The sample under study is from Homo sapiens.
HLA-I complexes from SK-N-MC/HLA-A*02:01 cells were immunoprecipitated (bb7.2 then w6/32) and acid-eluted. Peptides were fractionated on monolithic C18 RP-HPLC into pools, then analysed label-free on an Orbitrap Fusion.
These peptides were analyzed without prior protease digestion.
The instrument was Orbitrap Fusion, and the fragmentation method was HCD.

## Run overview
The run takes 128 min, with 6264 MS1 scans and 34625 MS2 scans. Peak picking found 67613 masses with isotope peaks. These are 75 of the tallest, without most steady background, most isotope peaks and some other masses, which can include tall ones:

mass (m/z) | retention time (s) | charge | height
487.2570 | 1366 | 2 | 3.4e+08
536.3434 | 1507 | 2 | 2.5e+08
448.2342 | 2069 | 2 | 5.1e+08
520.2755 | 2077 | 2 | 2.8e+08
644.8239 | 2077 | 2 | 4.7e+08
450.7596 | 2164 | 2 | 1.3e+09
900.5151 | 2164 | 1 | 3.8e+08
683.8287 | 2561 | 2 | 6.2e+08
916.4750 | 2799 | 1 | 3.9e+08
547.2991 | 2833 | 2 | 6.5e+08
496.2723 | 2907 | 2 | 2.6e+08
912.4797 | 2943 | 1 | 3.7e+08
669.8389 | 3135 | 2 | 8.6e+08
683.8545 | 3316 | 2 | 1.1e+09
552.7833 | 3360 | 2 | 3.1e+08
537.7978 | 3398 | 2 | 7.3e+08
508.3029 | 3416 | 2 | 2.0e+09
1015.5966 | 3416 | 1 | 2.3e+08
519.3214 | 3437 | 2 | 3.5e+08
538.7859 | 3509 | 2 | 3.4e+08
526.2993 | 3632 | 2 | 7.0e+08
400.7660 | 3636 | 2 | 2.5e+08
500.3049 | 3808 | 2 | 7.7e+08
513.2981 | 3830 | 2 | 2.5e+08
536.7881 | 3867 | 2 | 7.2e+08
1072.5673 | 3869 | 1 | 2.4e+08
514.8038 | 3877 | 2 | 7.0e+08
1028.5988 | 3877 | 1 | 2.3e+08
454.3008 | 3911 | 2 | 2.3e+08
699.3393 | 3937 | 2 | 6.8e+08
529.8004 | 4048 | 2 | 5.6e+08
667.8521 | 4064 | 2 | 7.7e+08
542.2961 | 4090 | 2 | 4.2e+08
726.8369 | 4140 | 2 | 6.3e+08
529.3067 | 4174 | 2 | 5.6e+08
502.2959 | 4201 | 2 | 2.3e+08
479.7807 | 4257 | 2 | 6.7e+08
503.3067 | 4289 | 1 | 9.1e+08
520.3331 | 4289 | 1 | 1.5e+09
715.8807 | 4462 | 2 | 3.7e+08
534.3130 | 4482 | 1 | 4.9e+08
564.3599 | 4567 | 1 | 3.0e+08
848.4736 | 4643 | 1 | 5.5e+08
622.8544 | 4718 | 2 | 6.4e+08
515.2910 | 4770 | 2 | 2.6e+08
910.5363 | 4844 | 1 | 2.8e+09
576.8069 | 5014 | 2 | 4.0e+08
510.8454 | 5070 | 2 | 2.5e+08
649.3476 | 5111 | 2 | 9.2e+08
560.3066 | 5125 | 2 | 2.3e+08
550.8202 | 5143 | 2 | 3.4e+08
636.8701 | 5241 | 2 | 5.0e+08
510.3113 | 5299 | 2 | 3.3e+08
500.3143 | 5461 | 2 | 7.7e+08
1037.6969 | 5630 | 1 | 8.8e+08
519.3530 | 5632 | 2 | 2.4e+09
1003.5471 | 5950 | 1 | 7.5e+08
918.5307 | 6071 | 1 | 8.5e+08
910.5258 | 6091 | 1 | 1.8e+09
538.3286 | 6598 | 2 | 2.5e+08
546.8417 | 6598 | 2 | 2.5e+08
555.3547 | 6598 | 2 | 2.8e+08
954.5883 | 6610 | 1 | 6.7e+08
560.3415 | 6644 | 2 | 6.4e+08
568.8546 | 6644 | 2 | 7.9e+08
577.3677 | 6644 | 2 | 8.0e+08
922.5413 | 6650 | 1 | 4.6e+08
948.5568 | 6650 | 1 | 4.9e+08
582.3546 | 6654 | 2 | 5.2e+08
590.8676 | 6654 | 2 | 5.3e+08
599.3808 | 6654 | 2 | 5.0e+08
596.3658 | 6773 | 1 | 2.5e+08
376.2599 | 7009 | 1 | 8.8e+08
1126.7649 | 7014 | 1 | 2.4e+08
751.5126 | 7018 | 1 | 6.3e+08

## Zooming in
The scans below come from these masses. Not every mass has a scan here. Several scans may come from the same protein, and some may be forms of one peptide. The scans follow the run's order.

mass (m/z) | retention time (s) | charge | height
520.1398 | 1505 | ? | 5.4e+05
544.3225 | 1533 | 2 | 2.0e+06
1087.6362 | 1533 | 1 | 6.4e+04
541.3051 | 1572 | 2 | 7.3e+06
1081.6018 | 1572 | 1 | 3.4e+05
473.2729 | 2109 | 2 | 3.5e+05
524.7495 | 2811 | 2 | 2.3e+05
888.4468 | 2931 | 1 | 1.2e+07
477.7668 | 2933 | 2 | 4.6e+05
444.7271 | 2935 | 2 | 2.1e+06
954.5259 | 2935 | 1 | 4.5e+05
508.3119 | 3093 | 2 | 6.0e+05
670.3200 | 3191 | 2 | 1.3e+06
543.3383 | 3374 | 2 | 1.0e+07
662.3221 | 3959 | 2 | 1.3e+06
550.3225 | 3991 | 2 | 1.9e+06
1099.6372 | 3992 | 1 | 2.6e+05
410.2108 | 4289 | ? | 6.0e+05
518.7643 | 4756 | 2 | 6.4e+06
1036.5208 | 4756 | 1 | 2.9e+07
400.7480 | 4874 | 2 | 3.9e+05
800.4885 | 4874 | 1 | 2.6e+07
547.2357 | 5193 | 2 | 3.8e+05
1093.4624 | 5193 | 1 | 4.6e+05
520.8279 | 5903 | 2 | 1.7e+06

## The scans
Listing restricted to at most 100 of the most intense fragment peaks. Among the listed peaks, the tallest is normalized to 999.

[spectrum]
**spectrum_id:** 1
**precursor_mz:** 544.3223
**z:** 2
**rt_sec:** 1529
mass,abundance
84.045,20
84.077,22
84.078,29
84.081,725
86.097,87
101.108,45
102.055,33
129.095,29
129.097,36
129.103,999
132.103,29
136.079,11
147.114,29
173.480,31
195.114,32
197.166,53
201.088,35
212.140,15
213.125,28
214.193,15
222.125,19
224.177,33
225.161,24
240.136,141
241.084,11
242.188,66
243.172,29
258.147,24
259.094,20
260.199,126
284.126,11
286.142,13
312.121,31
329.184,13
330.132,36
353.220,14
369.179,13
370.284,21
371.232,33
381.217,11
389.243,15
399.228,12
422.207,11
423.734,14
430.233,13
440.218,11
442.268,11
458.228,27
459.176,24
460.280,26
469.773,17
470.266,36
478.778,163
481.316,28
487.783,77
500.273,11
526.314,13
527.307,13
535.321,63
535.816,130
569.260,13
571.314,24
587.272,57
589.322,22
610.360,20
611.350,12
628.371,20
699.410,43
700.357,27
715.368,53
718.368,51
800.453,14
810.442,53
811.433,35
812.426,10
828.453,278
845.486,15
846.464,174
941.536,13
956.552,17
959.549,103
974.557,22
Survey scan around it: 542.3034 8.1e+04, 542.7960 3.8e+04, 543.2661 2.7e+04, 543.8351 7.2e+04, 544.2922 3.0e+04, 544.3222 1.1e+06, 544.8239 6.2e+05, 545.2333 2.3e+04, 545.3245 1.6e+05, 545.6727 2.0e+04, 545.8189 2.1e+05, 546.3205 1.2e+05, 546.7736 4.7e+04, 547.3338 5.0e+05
Explained peaks: 84.045 = Imm-E-H2O, 84.081 = Imm-K-NH3, 86.097 = Imm-L/I, 101.108 = a1+, 102.055 = Imm-E, 132.103 = y1+, 201.088 = internal EA, 214.193 = a2+, 224.177 = b2-H2O+, 225.161 = b2-NH3+, 240.136 = internal KE-H2O, 241.084 = internal EE-H2O, 242.188 = b2+, 243.172 = y2-NH3+, 258.147 = internal KE, 259.094 = internal EE, 260.199 = y2+, 312.121 = internal EEA-H2O, 329.184 = internal AEK, 330.132 = internal EEA, 370.284 = b3+, 371.232 = y3-H2O+, 389.243 = y3+, 423.734 = y7++, 442.268 = y4-H2O+, 458.228 = internal KEEA, 459.176 = internal EEAE, 460.280 = y4+, 469.773 = b8-H2O++, 470.266 = b8-NH3++, 478.778 = b8++, 481.316 = b4-H2O+, 500.273 = internal LKEE, 535.321 = precursor-H2O++, 535.816 = precursor-NH3++, 571.314 = y5-H2O+, 589.322 = y5+, 610.360 = b5-H2O+, 611.350 = b5-NH3+, 628.371 = b5+, 699.410 = b6+, 700.357 = y6-H2O+, 718.368 = y6+, 800.453 = a7+, 810.442 = b7-H2O+, 811.433 = b7-NH3+, 828.453 = b7+, 846.464 = y7+, 941.536 = y8-H2O+, 956.552 = b8+, 959.549 = y8+
Likeliest peptide: KLKEEAEKL - 99%
Protein: DNA topoisomerase I, mitochondrial (TOP1MT, Q969P6)

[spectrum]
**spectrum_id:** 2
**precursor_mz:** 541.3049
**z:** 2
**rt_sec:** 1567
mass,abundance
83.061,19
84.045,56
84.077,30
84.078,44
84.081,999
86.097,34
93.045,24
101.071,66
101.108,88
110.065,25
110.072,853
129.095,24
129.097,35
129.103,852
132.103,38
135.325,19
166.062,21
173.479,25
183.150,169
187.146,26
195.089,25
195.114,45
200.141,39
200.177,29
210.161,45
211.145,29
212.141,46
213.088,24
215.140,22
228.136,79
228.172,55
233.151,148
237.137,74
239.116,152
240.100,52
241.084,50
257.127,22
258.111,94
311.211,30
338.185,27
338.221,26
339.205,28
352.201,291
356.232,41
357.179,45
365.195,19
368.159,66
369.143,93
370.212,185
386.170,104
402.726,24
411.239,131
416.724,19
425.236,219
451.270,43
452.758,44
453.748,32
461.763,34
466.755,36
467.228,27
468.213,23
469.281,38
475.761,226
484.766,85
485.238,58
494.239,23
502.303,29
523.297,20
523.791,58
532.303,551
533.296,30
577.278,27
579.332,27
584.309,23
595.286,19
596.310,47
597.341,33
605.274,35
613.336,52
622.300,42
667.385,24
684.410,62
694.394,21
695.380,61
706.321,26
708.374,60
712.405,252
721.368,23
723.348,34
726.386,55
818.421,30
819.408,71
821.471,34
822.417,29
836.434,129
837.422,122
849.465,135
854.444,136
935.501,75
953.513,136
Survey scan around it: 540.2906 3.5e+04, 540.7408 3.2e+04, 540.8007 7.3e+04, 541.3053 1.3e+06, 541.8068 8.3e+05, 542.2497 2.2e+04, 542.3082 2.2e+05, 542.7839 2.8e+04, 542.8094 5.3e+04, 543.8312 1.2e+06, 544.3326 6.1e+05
Explained peaks: 84.045 = Imm-E-H2O, 84.081 = Imm-K-NH3, 86.097 = Imm-L/I, 101.071 = Imm-Q, 101.108 = a1+, 110.072 = Imm-H, 132.103 = y1+, 200.141 = internal VQ-CO, 200.177 = a2+, 210.161 = b2-H2O+, 211.145 = b2-NH3+, 215.140 = y2-H2O+, 228.136 = internal VQ, 228.172 = b2+, 233.151 = y2+, 237.137 = internal VH, 239.116 = internal HT, 240.100 = internal QE-H2O, 258.111 = internal QE, 338.185 = internal VHT, 338.221 = b3-H2O+, 339.205 = b3-NH3+, 352.201 = y3-H2O+, 356.232 = b3+, 357.179 = internal VQE, 365.195 = internal QVH, 368.159 = internal QEQ-H2O, 370.212 = y3+, 386.170 = internal QEQ, 416.724 = b7-NH3++, 425.236 = b7++, 451.270 = y4-H2O+, 466.755 = b8-H2O++, 469.281 = y4+, 475.761 = b8++, 485.238 = internal VQEQ, 494.239 = internal EQVH, 532.303 = precursor-H2O++, 579.332 = y5-H2O+, 596.310 = b5-NH3+, 597.341 = y5+, 613.336 = b5+, 684.410 = a6+, 694.394 = b6-H2O+, 695.380 = b6-NH3+, 708.374 = y6-H2O+, 712.405 = b6+, 726.386 = y6+, 821.471 = a7+, 836.434 = y7-H2O+, 837.422 = y7-NH3+, 849.465 = b7+, 854.444 = y7+, 935.501 = y8-H2O+, 953.513 = y8+
Likeliest peptide: KVQEQVHTL - 99%
Protein: Cytoskeleton-associated protein 4 (CKAP4, Q07065)

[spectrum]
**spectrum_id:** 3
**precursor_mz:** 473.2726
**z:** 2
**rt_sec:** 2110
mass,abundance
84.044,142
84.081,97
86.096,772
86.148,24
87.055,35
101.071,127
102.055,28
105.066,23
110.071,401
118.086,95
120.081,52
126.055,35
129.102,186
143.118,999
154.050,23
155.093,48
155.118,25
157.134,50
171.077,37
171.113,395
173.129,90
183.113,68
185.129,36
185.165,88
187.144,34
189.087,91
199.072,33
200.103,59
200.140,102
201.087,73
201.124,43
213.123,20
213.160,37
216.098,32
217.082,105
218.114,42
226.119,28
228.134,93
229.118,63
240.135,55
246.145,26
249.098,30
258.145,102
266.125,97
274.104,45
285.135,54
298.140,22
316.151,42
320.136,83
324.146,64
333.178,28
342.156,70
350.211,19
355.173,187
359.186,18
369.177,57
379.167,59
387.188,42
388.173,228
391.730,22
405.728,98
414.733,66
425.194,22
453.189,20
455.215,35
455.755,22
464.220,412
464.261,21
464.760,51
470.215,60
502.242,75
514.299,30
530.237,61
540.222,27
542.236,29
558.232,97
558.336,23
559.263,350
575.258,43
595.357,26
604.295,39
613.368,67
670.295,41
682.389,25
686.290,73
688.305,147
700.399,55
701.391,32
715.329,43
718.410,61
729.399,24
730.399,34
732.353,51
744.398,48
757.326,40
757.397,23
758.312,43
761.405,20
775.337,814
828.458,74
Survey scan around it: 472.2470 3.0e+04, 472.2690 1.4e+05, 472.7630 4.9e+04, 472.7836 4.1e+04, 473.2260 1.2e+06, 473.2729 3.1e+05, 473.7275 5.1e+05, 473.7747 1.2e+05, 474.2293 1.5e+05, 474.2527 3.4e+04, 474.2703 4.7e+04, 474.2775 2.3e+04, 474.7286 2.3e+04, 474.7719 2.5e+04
Explained peaks: 84.044 = Imm-Q-NH3, 84.081 = Imm-K-NH3, 86.096 = Imm-L/I, 87.055 = a1+, 101.071 = Imm-Q, 118.086 = y1+, 200.140 = a2+, 228.134 = b2+, 229.118 = y2-NH3+, 246.145 = y2+, 316.151 = y3-NH3+, 333.178 = y3+, 405.728 = b8-H2O++, 414.733 = b8++, 464.760 = precursor-NH3++, 514.299 = b5+, 595.357 = b6-H2O+, 613.368 = b6+, 682.389 = b7-H2O+, 700.399 = b7+, 718.410 = y7+, 828.458 = b8+
Likeliest peptide: NLKASVSQV - 99%
Protein: Cytoskeleton-associated protein 4 (CKAP4, Q07065)
Likely interfering peptide: GLSEGFHQA [z=2] - 171.113 = b2+, 218.114 = y2+, 258.145 = b3+, 355.173 = y3+, 387.188 = b4+, 502.242 = y4+, 559.263 = y5+, 688.305 = y6+, 775.337 = y7+

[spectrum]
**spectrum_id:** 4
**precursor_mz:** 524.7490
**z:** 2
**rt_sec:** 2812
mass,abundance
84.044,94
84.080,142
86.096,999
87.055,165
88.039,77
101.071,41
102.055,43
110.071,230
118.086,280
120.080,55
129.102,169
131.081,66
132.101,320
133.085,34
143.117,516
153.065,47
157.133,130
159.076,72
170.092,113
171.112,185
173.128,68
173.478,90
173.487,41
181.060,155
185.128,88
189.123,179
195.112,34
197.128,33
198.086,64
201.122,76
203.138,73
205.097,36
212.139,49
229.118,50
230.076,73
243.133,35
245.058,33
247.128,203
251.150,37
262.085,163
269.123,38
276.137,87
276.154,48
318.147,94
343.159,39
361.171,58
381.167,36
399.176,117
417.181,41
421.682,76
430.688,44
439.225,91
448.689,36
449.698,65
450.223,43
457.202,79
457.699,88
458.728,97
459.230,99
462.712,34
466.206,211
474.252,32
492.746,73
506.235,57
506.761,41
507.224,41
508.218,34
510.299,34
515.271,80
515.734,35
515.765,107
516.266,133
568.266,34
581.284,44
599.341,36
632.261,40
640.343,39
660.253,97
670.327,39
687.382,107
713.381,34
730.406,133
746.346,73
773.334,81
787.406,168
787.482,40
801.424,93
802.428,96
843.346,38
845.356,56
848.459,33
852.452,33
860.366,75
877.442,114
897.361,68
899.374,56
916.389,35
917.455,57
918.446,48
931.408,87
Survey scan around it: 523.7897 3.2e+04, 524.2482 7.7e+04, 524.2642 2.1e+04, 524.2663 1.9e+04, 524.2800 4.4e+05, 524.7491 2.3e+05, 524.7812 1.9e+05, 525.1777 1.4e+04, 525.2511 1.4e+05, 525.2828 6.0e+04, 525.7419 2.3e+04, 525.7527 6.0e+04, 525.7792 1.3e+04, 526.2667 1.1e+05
Explained peaks: 86.096 = Imm-L/I, 87.055 = a1+, 110.071 = Imm-H, 118.086 = y1+, 120.080 = Imm-F, 189.123 = y2+, 198.086 = b2-CH4SO+, 245.058 = b2-NH3+, 262.085 = b2+, 276.154 = y3+, 399.176 = internal FNH, 421.682 = b7-H2O++, 430.688 = b7++, 457.202 = b8-H2O++, 466.206 = b8++, 492.746 = precursor-CH4SO++, 632.261 = a5+, 640.343 = y6+, 660.253 = b5+, 773.334 = b6+, 787.406 = y7+, 843.346 = b7-NH3+, 860.366 = b7+, 931.408 = b8+
Likeliest peptide: NM(ox)FNHLSAV - 99%
Protein: Adenylyl cyclase-associated protein 2 (CAP2, P40123)
Likely interfering peptide: GLM(ox)KQLNDL [z=2] - 132.101 = y1+, 171.112 = b2+, 247.128 = y2+, 318.147 = b3+, 361.171 = y3+, 474.252 = y4+, 687.382 = b6+, 730.406 = y6+, 801.424 = b7+, 877.442 = y7+

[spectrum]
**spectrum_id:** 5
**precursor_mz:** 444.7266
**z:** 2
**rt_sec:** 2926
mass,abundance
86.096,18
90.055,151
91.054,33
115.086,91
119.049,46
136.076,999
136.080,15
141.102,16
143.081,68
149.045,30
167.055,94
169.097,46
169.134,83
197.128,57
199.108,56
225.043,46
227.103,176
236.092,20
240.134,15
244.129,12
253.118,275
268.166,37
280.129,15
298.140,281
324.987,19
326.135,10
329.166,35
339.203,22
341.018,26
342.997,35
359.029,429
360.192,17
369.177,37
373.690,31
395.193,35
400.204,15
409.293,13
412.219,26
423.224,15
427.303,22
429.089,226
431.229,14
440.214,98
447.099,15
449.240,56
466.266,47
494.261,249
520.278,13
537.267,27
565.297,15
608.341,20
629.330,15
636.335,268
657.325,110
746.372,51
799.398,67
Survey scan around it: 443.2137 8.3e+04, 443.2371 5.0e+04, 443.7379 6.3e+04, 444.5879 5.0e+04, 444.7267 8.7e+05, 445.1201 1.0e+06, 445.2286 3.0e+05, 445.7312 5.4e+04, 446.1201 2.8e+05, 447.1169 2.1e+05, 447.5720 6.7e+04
Explained peaks: 90.055 = y1+, 115.086 = a2+, 136.076 = Imm-Y, 141.102 = internal AP-CO, 143.081 = b2+, 169.097 = internal AP, 169.134 = internal PV-CO, 197.128 = internal PV, 199.108 = internal PE-CO, 227.103 = internal PE, 240.134 = b3+, 253.118 = y2+, 268.166 = internal APV, 280.129 = internal APE-H2O, 298.140 = internal APE, 360.192 = internal PVY, 369.177 = b4+, 395.193 = internal PEAP, 412.219 = a5+, 431.229 = y4-H2O+, 440.214 = b5+, 449.240 = y4+, 494.261 = internal PEAPV, 520.278 = y5+, 537.267 = b6+, 608.341 = a7+, 636.335 = b7+, 657.325 = internal PEAPVY, 746.372 = y7+, 799.398 = b8+
Likeliest peptide: AAPEAPVYA - 99%
Protein: Transcription factor JunD (JUND, P17535)

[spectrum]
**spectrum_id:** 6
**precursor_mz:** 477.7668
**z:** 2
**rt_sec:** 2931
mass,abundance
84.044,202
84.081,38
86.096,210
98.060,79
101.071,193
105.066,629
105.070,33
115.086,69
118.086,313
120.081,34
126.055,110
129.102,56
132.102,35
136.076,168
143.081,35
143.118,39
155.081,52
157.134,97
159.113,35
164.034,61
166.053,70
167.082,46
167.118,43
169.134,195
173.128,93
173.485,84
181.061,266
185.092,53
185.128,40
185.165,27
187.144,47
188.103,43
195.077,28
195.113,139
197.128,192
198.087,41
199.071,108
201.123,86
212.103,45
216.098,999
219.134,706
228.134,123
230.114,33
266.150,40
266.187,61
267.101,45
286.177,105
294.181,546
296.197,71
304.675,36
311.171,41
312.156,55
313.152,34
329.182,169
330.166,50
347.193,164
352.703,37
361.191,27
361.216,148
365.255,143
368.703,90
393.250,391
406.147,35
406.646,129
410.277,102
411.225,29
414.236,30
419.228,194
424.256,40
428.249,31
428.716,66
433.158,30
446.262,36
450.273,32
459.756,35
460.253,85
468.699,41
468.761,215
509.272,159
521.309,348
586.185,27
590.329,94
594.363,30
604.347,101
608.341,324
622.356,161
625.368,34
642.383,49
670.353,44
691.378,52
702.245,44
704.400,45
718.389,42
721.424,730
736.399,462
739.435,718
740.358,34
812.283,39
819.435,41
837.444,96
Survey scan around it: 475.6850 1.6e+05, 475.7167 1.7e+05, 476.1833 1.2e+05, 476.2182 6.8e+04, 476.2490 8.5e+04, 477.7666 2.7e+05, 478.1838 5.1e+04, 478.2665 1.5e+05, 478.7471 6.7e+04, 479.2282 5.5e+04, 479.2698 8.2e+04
Explained peaks: 84.044 = Imm-Q-NH3, 101.071 = Imm-Q, 118.086 = y1+, 167.118 = internal PP-CO, 169.134 = internal PV-CO, 188.103 = a2+, 195.113 = internal PP, 197.128 = internal PV, 198.087 = b2-H2O+, 199.071 = b2-NH3+, 201.123 = y2-H2O+, 212.103 = internal QT-H2O, 216.098 = b2+, 219.134 = y2+, 228.134 = internal VQ, 230.114 = internal QT, 294.181 = internal PPV, 296.197 = internal PVV, 313.152 = b3+, 329.182 = y3-H2O+, 330.166 = y3-NH3+, 347.193 = y3+, 393.250 = internal PPVV, 424.256 = internal PVVQ, 428.249 = y4-H2O+, 446.262 = y4+, 468.761 = precursor-H2O++, 509.272 = b5+, 521.309 = internal PPVVQ, 590.329 = b6-H2O+, 608.341 = b6+, 622.356 = internal PPVVQT, 642.383 = y6+, 718.389 = b7-H2O+, 721.424 = y7-H2O+, 736.399 = b7+, 739.435 = y7+, 819.435 = b8-H2O+, 837.444 = b8+
Likeliest peptide: SQPPVVQTV - 99%
Protein: Forkhead box protein K2 (FOXK2, Q01167)

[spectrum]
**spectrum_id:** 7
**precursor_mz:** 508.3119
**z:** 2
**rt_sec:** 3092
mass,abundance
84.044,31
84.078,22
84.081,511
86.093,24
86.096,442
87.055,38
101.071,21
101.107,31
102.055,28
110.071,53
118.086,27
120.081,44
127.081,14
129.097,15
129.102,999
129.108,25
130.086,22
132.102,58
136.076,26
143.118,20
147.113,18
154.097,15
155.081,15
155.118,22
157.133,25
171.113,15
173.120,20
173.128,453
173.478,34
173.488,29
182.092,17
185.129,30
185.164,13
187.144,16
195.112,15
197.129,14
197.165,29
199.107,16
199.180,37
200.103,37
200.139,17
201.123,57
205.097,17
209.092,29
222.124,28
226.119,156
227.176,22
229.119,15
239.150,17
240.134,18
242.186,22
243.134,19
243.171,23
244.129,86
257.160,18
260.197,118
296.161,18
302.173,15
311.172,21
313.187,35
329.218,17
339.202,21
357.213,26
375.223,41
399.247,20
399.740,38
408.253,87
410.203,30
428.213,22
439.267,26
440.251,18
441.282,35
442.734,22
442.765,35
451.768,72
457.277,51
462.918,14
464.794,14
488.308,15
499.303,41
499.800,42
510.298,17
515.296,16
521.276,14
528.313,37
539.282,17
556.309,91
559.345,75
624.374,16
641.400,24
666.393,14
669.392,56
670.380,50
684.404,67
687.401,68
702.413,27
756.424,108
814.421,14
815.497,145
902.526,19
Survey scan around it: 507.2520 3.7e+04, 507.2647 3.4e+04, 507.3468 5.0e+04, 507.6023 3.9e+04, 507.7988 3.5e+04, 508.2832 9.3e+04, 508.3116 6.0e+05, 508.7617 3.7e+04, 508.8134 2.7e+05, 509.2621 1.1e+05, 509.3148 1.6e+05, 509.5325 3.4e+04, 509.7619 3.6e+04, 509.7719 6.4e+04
Explained peaks: 84.044 = Imm-Q-NH3, 84.081 = Imm-K-NH3, 86.096 = Imm-L/I, 101.071 = Imm-Q, 101.107 = Imm-K, 132.102 = y1+, 173.128 = a2+, 201.123 = b2+, 242.186 = y2-H2O+, 243.171 = y2-NH3+, 260.197 = y2+, 313.187 = internal QAL, 329.218 = b3+, 357.213 = y3-H2O+, 375.223 = y3+, 399.247 = y7-H2O++, 399.740 = y7-NH3++, 408.253 = y7++, 428.213 = internal QALD, 439.267 = b4-H2O+, 440.251 = b4-NH3+, 441.282 = internal LKQA, 442.765 = b8++, 457.277 = b4+, 464.794 = y8++, 488.308 = y4+, 499.303 = precursor-H2O++, 499.800 = precursor-NH3++, 510.298 = b5-H2O+, 528.313 = b5+, 559.345 = y5+, 624.374 = b6-NH3+, 641.400 = b6+, 669.392 = y6-H2O+, 670.380 = y6-NH3+, 687.401 = y6+, 756.424 = b7+, 815.497 = y7+
Likeliest peptide: SLKQALDKL - 99%
Protein: Cysteine and histidine-rich domain-containing protein 1 (CHORDC1, Q9UHD1)

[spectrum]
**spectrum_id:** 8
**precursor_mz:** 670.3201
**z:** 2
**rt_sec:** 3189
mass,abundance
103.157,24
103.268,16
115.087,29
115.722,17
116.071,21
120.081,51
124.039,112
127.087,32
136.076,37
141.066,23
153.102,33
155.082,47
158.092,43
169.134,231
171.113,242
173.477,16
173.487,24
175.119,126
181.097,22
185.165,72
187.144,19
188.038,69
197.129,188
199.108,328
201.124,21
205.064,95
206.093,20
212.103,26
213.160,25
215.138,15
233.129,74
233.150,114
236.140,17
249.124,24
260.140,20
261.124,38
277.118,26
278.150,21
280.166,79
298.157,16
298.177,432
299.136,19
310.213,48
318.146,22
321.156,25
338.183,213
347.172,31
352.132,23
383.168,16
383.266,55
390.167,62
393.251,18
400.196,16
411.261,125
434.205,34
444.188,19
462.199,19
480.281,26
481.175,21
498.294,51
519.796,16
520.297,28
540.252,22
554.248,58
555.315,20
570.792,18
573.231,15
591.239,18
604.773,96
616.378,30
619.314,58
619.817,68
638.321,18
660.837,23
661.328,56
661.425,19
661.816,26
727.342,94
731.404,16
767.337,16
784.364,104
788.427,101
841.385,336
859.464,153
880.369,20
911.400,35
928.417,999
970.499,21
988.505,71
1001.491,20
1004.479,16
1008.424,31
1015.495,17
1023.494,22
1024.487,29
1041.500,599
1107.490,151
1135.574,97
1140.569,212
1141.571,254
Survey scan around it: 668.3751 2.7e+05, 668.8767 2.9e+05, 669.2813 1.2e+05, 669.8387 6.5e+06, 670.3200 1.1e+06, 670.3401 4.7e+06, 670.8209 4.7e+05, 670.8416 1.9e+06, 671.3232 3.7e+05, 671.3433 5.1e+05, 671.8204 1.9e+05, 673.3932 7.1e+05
Explained peaks: 120.081 = Imm-F, 141.066 = b2-CH4SO+, 205.064 = b2+, 215.138 = y2-H2O+, 233.150 = y2+, 352.132 = b3+, 481.175 = b4+, 554.248 = b10++, 604.773 = b11++, 616.378 = y5+, 638.321 = precursor-CH4SO++, 731.404 = y6+, 788.427 = y7+, 859.464 = y8+, 880.369 = b8+, 970.499 = y9-H2O+, 988.505 = y9+, 1008.424 = b9+, 1107.490 = b10+, 1135.574 = y10+
Likeliest peptide: GM(ox)FEAGDRQVTL - 99%
Protein: Kelch domain-containing protein 4 (KLHDC4, Q8TBB5)

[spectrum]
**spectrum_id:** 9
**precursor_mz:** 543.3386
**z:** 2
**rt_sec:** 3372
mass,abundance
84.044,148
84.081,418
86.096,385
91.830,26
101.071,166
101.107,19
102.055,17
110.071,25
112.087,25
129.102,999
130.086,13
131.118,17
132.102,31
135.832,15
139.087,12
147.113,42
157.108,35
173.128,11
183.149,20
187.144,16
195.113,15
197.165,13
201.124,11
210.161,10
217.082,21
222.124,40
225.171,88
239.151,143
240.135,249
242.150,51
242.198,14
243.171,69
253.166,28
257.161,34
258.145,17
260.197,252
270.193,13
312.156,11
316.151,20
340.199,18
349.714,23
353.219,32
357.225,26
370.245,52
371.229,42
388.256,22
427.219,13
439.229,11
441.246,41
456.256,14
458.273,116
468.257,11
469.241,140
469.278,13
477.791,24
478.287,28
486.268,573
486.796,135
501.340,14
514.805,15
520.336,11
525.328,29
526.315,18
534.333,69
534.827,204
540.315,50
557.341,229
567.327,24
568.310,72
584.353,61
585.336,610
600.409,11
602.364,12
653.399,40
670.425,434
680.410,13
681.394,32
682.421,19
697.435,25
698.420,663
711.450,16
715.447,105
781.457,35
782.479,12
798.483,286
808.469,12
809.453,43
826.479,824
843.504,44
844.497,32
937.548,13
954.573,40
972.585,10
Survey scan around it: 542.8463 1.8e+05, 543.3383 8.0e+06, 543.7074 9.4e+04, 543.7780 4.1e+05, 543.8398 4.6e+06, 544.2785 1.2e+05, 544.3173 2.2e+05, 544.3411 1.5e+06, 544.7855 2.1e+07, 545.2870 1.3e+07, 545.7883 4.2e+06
Explained peaks: 84.044 = Imm-E-H2O, 84.081 = Imm-K-NH3, 86.096 = Imm-L/I, 101.071 = Imm-Q, 101.107 = Imm-K, 102.055 = Imm-E, 112.087 = Imm-R-NH3, 132.102 = y1+, 173.128 = internal IS-CO, 201.124 = internal IS, 217.082 = internal SE, 242.150 = internal LQ, 242.198 = a2+, 243.171 = y2-NH3+, 253.166 = b2-NH3+, 257.161 = internal QK, 260.197 = y2+, 270.193 = b2+, 316.151 = internal SEV, 340.199 = b3-NH3+, 349.714 = b6++, 357.225 = b3+, 370.245 = y3-H2O+, 371.229 = y3-NH3+, 388.256 = y3+, 458.273 = a4+, 468.257 = b4-H2O+, 469.241 = b4-NH3+, 469.278 = b8-NH3++, 477.791 = b8++, 486.268 = b4+, 501.340 = y4+, 534.333 = precursor-H2O++, 534.827 = precursor-NH3++, 557.341 = a5+, 567.327 = b5-H2O+, 568.310 = b5-NH3+, 585.336 = b5+, 600.409 = y5+, 670.425 = a6+, 680.410 = b6-H2O+, 681.394 = b6-NH3+, 698.420 = b6+, 798.483 = a7+, 808.469 = b7-H2O+, 809.453 = b7-NH3+, 826.479 = b7+, 937.548 = b8-NH3+, 954.573 = b8+
Likeliest peptide: RISEVLQKL - 99%
Protein: Cytoskeleton-associated protein 4 (CKAP4, Q07065)

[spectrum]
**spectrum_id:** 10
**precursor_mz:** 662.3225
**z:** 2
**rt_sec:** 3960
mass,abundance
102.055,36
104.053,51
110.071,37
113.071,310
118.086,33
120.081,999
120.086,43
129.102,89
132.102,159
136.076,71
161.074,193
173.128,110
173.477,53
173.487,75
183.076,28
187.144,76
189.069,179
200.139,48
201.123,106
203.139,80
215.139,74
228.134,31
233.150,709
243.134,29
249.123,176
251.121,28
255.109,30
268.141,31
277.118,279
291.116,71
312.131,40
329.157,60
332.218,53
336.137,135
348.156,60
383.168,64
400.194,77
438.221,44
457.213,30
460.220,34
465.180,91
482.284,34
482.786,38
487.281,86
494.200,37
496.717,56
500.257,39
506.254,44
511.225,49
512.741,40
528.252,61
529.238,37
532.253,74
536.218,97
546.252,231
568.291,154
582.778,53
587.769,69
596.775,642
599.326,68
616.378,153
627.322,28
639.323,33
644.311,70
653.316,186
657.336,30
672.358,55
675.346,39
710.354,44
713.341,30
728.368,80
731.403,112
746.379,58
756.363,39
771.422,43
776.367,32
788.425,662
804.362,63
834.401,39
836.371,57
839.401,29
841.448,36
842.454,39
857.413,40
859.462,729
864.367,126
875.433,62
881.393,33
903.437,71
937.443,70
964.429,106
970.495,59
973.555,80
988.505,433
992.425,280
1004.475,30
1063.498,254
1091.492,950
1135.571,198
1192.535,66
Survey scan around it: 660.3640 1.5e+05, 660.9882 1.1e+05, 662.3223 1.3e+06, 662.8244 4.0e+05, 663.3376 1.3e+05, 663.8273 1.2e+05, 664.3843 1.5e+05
Against scan 8, the neutral mass is about 16.00 Da lighter. Shared peaks include that scan's y2+, y5+, y6+, y7+, y8+, y9+ and y10+. Moved by the same mass: scan 8's b2+ to 189.069, b3+ to 336.137, b4+ to 465.180, b8+ to 864.367, b9+ to 992.425.
Explained peaks: 102.055 = Imm-E, 104.053 = Imm-M, 120.081 = Imm-F, 132.102 = y1+, 161.074 = a2+, 173.128 = internal VT-CO, 189.069 = b2+, 200.139 = internal QV-CO, 201.123 = internal VT, 215.139 = y2-H2O+, 228.134 = internal QV, 233.150 = y2+, 249.123 = internal FE-CO, 277.118 = internal FE, 329.157 = internal GDR, 332.218 = y3+, 336.137 = b3+, 348.156 = internal FEA, 400.194 = internal DRQ, 457.213 = internal GDRQ, 465.180 = b4+, 496.717 = b9++, 536.218 = b5+, 546.252 = b10++, 568.291 = y10++, 587.769 = b11-H2O++, 596.775 = b11++, 616.378 = y5+, 653.316 = precursor-H2O++, 731.403 = y6+, 788.425 = y7+, 836.371 = a8+, 841.448 = y8-H2O+, 859.462 = y8+, 864.367 = b8+, 964.429 = a9+, 970.495 = y9-H2O+, 988.505 = y9+, 992.425 = b9+, 1063.498 = a10+, 1091.492 = b10+, 1135.571 = y10+, 1192.535 = b11+
Likeliest peptide: GMFEAGDRQVTL - 99%
Protein: Kelch domain-containing protein 4 (KLHDC4, Q8TBB5)

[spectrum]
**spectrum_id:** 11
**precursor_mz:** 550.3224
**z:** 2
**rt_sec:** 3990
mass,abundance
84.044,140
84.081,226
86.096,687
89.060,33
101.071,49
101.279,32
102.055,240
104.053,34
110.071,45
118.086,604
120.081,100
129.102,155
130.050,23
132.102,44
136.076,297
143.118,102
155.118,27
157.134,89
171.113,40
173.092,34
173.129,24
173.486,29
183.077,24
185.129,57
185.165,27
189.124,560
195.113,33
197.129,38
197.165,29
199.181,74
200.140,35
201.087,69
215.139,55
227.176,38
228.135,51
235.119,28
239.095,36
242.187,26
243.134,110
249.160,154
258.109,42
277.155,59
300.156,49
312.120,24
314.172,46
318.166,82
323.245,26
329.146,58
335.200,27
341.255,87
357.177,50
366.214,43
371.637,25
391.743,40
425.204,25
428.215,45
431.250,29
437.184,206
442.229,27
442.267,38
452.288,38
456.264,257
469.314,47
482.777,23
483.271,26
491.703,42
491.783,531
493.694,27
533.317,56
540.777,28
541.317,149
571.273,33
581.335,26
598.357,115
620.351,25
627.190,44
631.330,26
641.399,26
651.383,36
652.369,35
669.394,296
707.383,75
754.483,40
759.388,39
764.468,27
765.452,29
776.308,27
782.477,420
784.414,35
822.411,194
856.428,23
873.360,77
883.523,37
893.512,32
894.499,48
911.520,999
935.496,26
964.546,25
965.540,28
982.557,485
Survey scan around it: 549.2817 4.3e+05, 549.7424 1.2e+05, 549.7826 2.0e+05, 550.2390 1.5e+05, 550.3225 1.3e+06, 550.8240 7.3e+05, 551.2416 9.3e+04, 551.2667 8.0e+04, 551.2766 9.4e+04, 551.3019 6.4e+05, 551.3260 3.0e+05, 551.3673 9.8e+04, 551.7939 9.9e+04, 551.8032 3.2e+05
Explained peaks: 84.044 = Imm-E-H2O, 84.081 = Imm-K-NH3, 86.096 = Imm-L/I, 101.071 = Imm-Q, 102.055 = Imm-E, 118.086 = y1+, 157.134 = internal AL-CO, 171.113 = y2-H2O+, 173.092 = internal EA-CO, 183.077 = internal EA-H2O, 185.129 = internal AL, 189.124 = y2+, 200.140 = internal VQ-CO, 201.087 = internal EA, 215.139 = internal LE-CO, 228.135 = internal VQ, 242.187 = b2+, 243.134 = internal LE, 258.109 = internal QE, 300.156 = y3-H2O+, 314.172 = internal EAL, 318.166 = y3+, 323.245 = b3-H2O+, 329.146 = internal QEA, 335.200 = b6++, 341.255 = b3+, 357.177 = internal VQE, 391.743 = b7++, 428.215 = internal VQEA, 431.250 = y4+, 442.229 = internal QEAL, 452.288 = b4-NH3+, 456.264 = b8++, 469.314 = b4+, 482.777 = b9-H2O++, 483.271 = b9-NH3++, 491.783 = b9++, 541.317 = precursor-H2O++, 581.335 = b5-NH3+, 598.357 = b5+, 631.330 = y6+, 641.399 = a6+, 651.383 = b6-H2O+, 652.369 = b6-NH3+, 669.394 = b6+, 754.483 = a7+, 759.388 = y7+, 764.468 = b7-H2O+, 765.452 = b7-NH3+, 782.477 = b7+, 883.523 = a8+, 893.512 = b8-H2O+, 894.499 = b8-NH3+, 911.520 = b8+, 964.546 = b9-H2O+, 982.557 = b9+
Likeliest peptide: KLVQEALEAV - 99%
Protein: Periodic tryptophan protein 2 homolog (PWP2, Q15269)

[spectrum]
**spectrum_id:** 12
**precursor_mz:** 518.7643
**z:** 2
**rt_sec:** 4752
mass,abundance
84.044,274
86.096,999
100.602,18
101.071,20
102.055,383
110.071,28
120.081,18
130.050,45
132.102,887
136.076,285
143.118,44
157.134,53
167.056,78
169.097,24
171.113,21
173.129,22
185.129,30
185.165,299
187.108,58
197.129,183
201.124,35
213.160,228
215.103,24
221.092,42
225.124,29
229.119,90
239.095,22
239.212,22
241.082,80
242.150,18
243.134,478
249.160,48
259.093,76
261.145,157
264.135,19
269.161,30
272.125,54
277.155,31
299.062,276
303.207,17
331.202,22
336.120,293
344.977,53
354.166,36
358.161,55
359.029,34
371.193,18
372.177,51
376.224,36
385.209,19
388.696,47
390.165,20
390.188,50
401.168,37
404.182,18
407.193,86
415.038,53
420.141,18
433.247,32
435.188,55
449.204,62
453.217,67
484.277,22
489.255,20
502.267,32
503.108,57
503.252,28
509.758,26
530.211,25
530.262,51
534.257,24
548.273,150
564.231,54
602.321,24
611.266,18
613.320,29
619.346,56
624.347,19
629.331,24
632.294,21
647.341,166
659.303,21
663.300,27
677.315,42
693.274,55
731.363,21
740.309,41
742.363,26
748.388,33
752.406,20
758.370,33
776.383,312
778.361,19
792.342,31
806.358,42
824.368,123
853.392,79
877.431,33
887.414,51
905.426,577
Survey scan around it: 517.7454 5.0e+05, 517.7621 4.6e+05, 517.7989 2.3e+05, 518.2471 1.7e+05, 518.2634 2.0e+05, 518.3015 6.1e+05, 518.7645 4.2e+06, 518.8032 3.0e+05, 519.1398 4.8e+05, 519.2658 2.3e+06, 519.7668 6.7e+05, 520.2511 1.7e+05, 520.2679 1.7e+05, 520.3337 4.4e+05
Explained peaks: 84.044 = Imm-E-H2O, 86.096 = Imm-L/I, 102.055 = Imm-E, 132.102 = y1+, 136.076 = Imm-Y, 185.165 = a2+, 187.108 = internal DV-CO, 201.124 = internal VE-CO, 213.160 = b2+, 215.103 = internal DV, 221.092 = internal YG, 229.119 = internal VE, 241.082 = internal EE-H2O, 243.134 = y2-H2O+, 249.160 = internal LY-CO, 259.093 = internal EE, 261.145 = y2+, 272.125 = internal GDV, 277.155 = internal LY, 336.120 = internal YGD, 358.161 = internal VEE, 372.177 = y3-H2O+, 376.224 = b3+, 390.188 = y3+, 401.168 = internal GDVE, 433.247 = b4+, 435.188 = internal YGDV, 449.204 = internal LYGD, 489.255 = y4+, 509.758 = precursor-H2O++, 530.262 = b5-H2O+, 548.273 = b5+, 619.346 = a6+, 629.331 = b6-H2O+, 647.341 = b6+, 748.388 = a7+, 758.370 = b7-H2O+, 776.383 = b7+, 806.358 = y7-H2O+, 824.368 = y7+, 877.431 = a8+, 887.414 = b8-H2O+, 905.426 = b8+
Likeliest peptide: VLYGDVEEL - 99%
Protein: Cytoskeleton-associated protein 4 (CKAP4, Q07065)

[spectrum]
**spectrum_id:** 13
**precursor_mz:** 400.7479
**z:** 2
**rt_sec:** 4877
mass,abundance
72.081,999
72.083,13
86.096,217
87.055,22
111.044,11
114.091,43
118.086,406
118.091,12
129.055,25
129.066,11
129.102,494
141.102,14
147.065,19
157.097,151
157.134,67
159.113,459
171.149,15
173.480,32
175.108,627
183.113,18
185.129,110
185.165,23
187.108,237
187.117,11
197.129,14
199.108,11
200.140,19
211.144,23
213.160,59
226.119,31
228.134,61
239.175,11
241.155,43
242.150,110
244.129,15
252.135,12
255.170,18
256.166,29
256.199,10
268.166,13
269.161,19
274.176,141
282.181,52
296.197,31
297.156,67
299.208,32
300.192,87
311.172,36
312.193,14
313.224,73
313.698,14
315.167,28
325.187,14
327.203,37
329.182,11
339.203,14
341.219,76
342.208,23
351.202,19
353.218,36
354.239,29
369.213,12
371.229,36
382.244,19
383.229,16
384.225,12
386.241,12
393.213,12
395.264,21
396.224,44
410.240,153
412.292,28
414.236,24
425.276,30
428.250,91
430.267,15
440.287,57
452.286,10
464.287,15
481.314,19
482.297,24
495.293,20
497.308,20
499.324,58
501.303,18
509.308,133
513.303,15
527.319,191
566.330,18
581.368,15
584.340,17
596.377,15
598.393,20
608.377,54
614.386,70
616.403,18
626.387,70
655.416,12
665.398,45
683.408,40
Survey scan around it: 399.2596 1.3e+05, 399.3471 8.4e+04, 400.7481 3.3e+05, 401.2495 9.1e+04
Explained peaks: 72.081 = Imm-V, 86.096 = Imm-L/I, 118.086 = y1+, 129.066 = internal AG, 157.097 = y2-H2O+, 157.134 = internal LA-CO, 159.113 = a2+, 175.108 = y2+, 185.129 = internal LA, 185.165 = internal VL-CO, 187.108 = b2+, 213.160 = internal VL, 228.134 = internal AGV, 242.150 = internal LAG, 256.166 = y3-H2O+, 274.176 = y3+, 282.181 = b3-H2O+, 300.192 = b3+, 327.203 = internal AGVV, 341.219 = internal VLAG, 353.218 = b4-H2O+, 371.229 = b4+, 410.240 = b5-H2O+, 428.250 = b5+, 430.267 = y5+, 499.324 = a6+, 501.303 = y6+, 509.308 = b6-H2O+, 527.319 = b6+, 598.393 = a7+, 608.377 = b7-H2O+, 614.386 = y7+, 626.387 = b7+, 655.416 = a8+, 665.398 = b8-H2O+, 683.408 = b8+
Likeliest peptide: SVLAGVVGV - 99%
Protein: Guanylate cyclase soluble subunit alpha-2 (GUCY1A2, P33402)

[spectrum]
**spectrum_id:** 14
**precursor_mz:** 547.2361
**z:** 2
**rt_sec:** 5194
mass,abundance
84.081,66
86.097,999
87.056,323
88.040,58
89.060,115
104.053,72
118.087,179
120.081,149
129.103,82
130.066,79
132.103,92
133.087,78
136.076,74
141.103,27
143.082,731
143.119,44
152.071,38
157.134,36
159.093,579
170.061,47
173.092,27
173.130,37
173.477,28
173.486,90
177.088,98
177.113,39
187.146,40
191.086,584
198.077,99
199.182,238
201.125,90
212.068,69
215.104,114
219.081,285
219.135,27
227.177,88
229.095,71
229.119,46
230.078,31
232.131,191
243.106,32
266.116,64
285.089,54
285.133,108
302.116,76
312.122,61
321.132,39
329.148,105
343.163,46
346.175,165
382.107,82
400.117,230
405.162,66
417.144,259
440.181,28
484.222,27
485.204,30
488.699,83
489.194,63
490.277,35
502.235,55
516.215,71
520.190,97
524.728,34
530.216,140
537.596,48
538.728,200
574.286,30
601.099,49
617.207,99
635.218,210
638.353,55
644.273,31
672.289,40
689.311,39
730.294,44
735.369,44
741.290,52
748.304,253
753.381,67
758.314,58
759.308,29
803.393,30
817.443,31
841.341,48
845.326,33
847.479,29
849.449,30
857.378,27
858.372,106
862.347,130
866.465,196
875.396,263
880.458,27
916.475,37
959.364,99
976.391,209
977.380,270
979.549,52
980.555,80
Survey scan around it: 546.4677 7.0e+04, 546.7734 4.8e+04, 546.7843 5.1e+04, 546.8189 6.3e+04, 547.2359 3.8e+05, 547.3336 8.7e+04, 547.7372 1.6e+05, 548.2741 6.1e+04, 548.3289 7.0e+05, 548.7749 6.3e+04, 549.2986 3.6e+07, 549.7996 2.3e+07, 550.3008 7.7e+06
Explained peaks: 86.097 = Imm-L/I, 87.056 = Imm-N, 88.040 = Imm-D, 104.053 = Imm-M, 118.087 = y1+, 159.093 = Imm-W, 191.086 = a2+, 201.125 = internal DI-CO, 215.104 = y2-NH3+, 219.081 = b2+, 229.095 = internal NN, 229.119 = internal DI, 232.131 = y2+, 302.116 = internal WD, 329.148 = y3-NH3+, 343.163 = internal DIN, 346.175 = y3+, 405.162 = b3+, 417.144 = internal WDD, 520.190 = b4+, 538.728 = precursor-NH3++, 574.286 = y5+, 617.207 = b5-H2O+, 635.218 = b5+, 672.289 = y6-NH3+, 689.311 = y6+, 730.294 = b6-H2O+, 748.304 = b6+, 845.326 = b7-NH3+, 857.378 = y7-H2O+, 858.372 = y7-NH3+, 862.347 = b7+, 875.396 = y7+, 959.364 = b8-NH3+, 976.391 = b8+
Likeliest peptide: SMWDDINNV - 99%
Protein: Dehydrogenase/reductase SDR family member 1 (DHRS1, Q96LJ7)

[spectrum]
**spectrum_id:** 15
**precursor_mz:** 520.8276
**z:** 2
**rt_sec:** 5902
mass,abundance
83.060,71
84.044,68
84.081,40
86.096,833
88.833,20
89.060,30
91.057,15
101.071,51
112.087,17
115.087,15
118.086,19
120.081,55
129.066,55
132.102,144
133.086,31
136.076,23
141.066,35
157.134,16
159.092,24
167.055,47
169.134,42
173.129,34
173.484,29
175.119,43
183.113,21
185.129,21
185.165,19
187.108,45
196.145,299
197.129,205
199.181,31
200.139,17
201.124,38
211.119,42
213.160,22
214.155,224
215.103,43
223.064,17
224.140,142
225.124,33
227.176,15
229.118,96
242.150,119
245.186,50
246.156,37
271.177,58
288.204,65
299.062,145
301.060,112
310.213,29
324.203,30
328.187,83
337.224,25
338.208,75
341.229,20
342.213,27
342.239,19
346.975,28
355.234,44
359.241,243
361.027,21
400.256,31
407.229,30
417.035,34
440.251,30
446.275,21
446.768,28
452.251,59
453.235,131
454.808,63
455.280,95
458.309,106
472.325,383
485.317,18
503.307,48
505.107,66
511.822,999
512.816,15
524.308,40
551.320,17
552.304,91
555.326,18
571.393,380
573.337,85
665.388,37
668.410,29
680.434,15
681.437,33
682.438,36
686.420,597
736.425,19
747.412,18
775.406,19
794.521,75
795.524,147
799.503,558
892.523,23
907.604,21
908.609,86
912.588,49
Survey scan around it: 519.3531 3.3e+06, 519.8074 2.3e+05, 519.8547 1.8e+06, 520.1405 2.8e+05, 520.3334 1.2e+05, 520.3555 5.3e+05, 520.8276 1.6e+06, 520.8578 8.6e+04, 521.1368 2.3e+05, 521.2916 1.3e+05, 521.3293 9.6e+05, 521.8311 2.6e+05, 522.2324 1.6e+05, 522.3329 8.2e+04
Explained peaks: 84.044 = Imm-Q-NH3, 86.096 = Imm-L/I, 101.071 = a1+, 112.087 = Imm-R-NH3, 132.102 = y1+, 157.134 = internal LA-CO, 185.129 = internal LA, 185.165 = internal VL-CO, 187.108 = internal DV-CO, 199.181 = internal LL-CO, 201.124 = internal LD-CO, 213.160 = internal VL, 214.155 = a2+, 215.103 = internal DV, 224.140 = b2-H2O+, 225.124 = b2-NH3+, 227.176 = internal LL, 229.118 = internal LD, 242.150 = b2+, 271.177 = y2-NH3+, 288.204 = y2+, 328.187 = internal LDV, 337.224 = b3-H2O+, 338.208 = b3-NH3+, 341.229 = y3-H2O+, 342.213 = y3-NH3+, 355.234 = b3+, 359.241 = y3+, 400.256 = y7++, 446.275 = b8-H2O++, 446.768 = b8-NH3++, 452.251 = b4-H2O+, 453.235 = b4-NH3+, 455.280 = b8++, 472.325 = y4+, 511.822 = precursor-H2O++, 551.320 = b5-H2O+, 552.304 = b5-NH3+, 571.393 = y5+, 665.388 = b6-NH3+, 668.410 = y6-H2O+, 686.420 = y6+, 736.425 = b7-NH3+, 799.503 = y7+, 892.523 = b8-NH3+, 912.588 = y8+
Likeliest peptide: QLLDVLARL - 99%
Protein: Inverted formin-2 (INF2, Q27J81)

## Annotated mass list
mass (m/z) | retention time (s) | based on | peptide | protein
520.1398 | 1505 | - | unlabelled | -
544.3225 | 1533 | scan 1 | KLKEEAEKL | TOP1MT
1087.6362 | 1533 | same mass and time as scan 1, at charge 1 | KLKEEAEKL | TOP1MT
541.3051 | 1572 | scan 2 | KVQEQVHTL | CKAP4
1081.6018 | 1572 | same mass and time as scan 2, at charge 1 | KVQEQVHTL | CKAP4
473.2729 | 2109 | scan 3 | NLKASVSQV | CKAP4
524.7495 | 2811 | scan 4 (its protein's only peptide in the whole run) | NM(ox)FNHLSAV | CAP2 (rests on one peptide)
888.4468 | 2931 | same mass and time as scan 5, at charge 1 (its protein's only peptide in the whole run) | AAPEAPVYA | JUND (rests on one peptide)
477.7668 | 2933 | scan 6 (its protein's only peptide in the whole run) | SQPPVVQTV | FOXK2 (rests on one peptide)
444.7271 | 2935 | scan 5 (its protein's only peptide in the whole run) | AAPEAPVYA | JUND (rests on one peptide)
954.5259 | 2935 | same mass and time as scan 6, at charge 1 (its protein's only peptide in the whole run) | SQPPVVQTV | FOXK2 (rests on one peptide)
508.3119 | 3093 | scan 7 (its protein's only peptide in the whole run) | SLKQALDKL | CHORDC1 (rests on one peptide)
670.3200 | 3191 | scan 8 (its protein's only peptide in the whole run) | GM(ox)FEAGDRQVTL | KLHDC4 (rests on one peptide)
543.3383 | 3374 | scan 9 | RISEVLQKL | CKAP4
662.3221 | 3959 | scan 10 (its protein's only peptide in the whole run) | GMFEAGDRQVTL | KLHDC4 (rests on one peptide)
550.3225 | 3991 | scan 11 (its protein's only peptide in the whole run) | KLVQEALEAV | PWP2 (rests on one peptide)
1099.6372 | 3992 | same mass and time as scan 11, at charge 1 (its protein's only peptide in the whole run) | KLVQEALEAV | PWP2 (rests on one peptide)
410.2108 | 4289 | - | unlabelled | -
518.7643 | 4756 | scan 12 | VLYGDVEEL | CKAP4
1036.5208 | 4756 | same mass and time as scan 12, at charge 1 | VLYGDVEEL | CKAP4
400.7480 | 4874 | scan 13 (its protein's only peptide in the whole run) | SVLAGVVGV | GUCY1A2 (rests on one peptide)
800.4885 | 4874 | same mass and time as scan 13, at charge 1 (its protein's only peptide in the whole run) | SVLAGVVGV | GUCY1A2 (rests on one peptide)
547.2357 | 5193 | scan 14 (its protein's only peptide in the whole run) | SMWDDINNV | DHRS1 (rests on one peptide)
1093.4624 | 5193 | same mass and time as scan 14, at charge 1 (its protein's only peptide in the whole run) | SMWDDINNV | DHRS1 (rests on one peptide)
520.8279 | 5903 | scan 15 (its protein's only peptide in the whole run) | QLLDVLARL | INF2 (rests on one peptide)

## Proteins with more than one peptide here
- Scans 2, 3, 9 and 12: 4 peptides of Cytoskeleton-associated protein 4 (CKAP4, Q07065). These scans cover residues 199-207, 481-489, 505-513 and 538-546 of its 602 residues.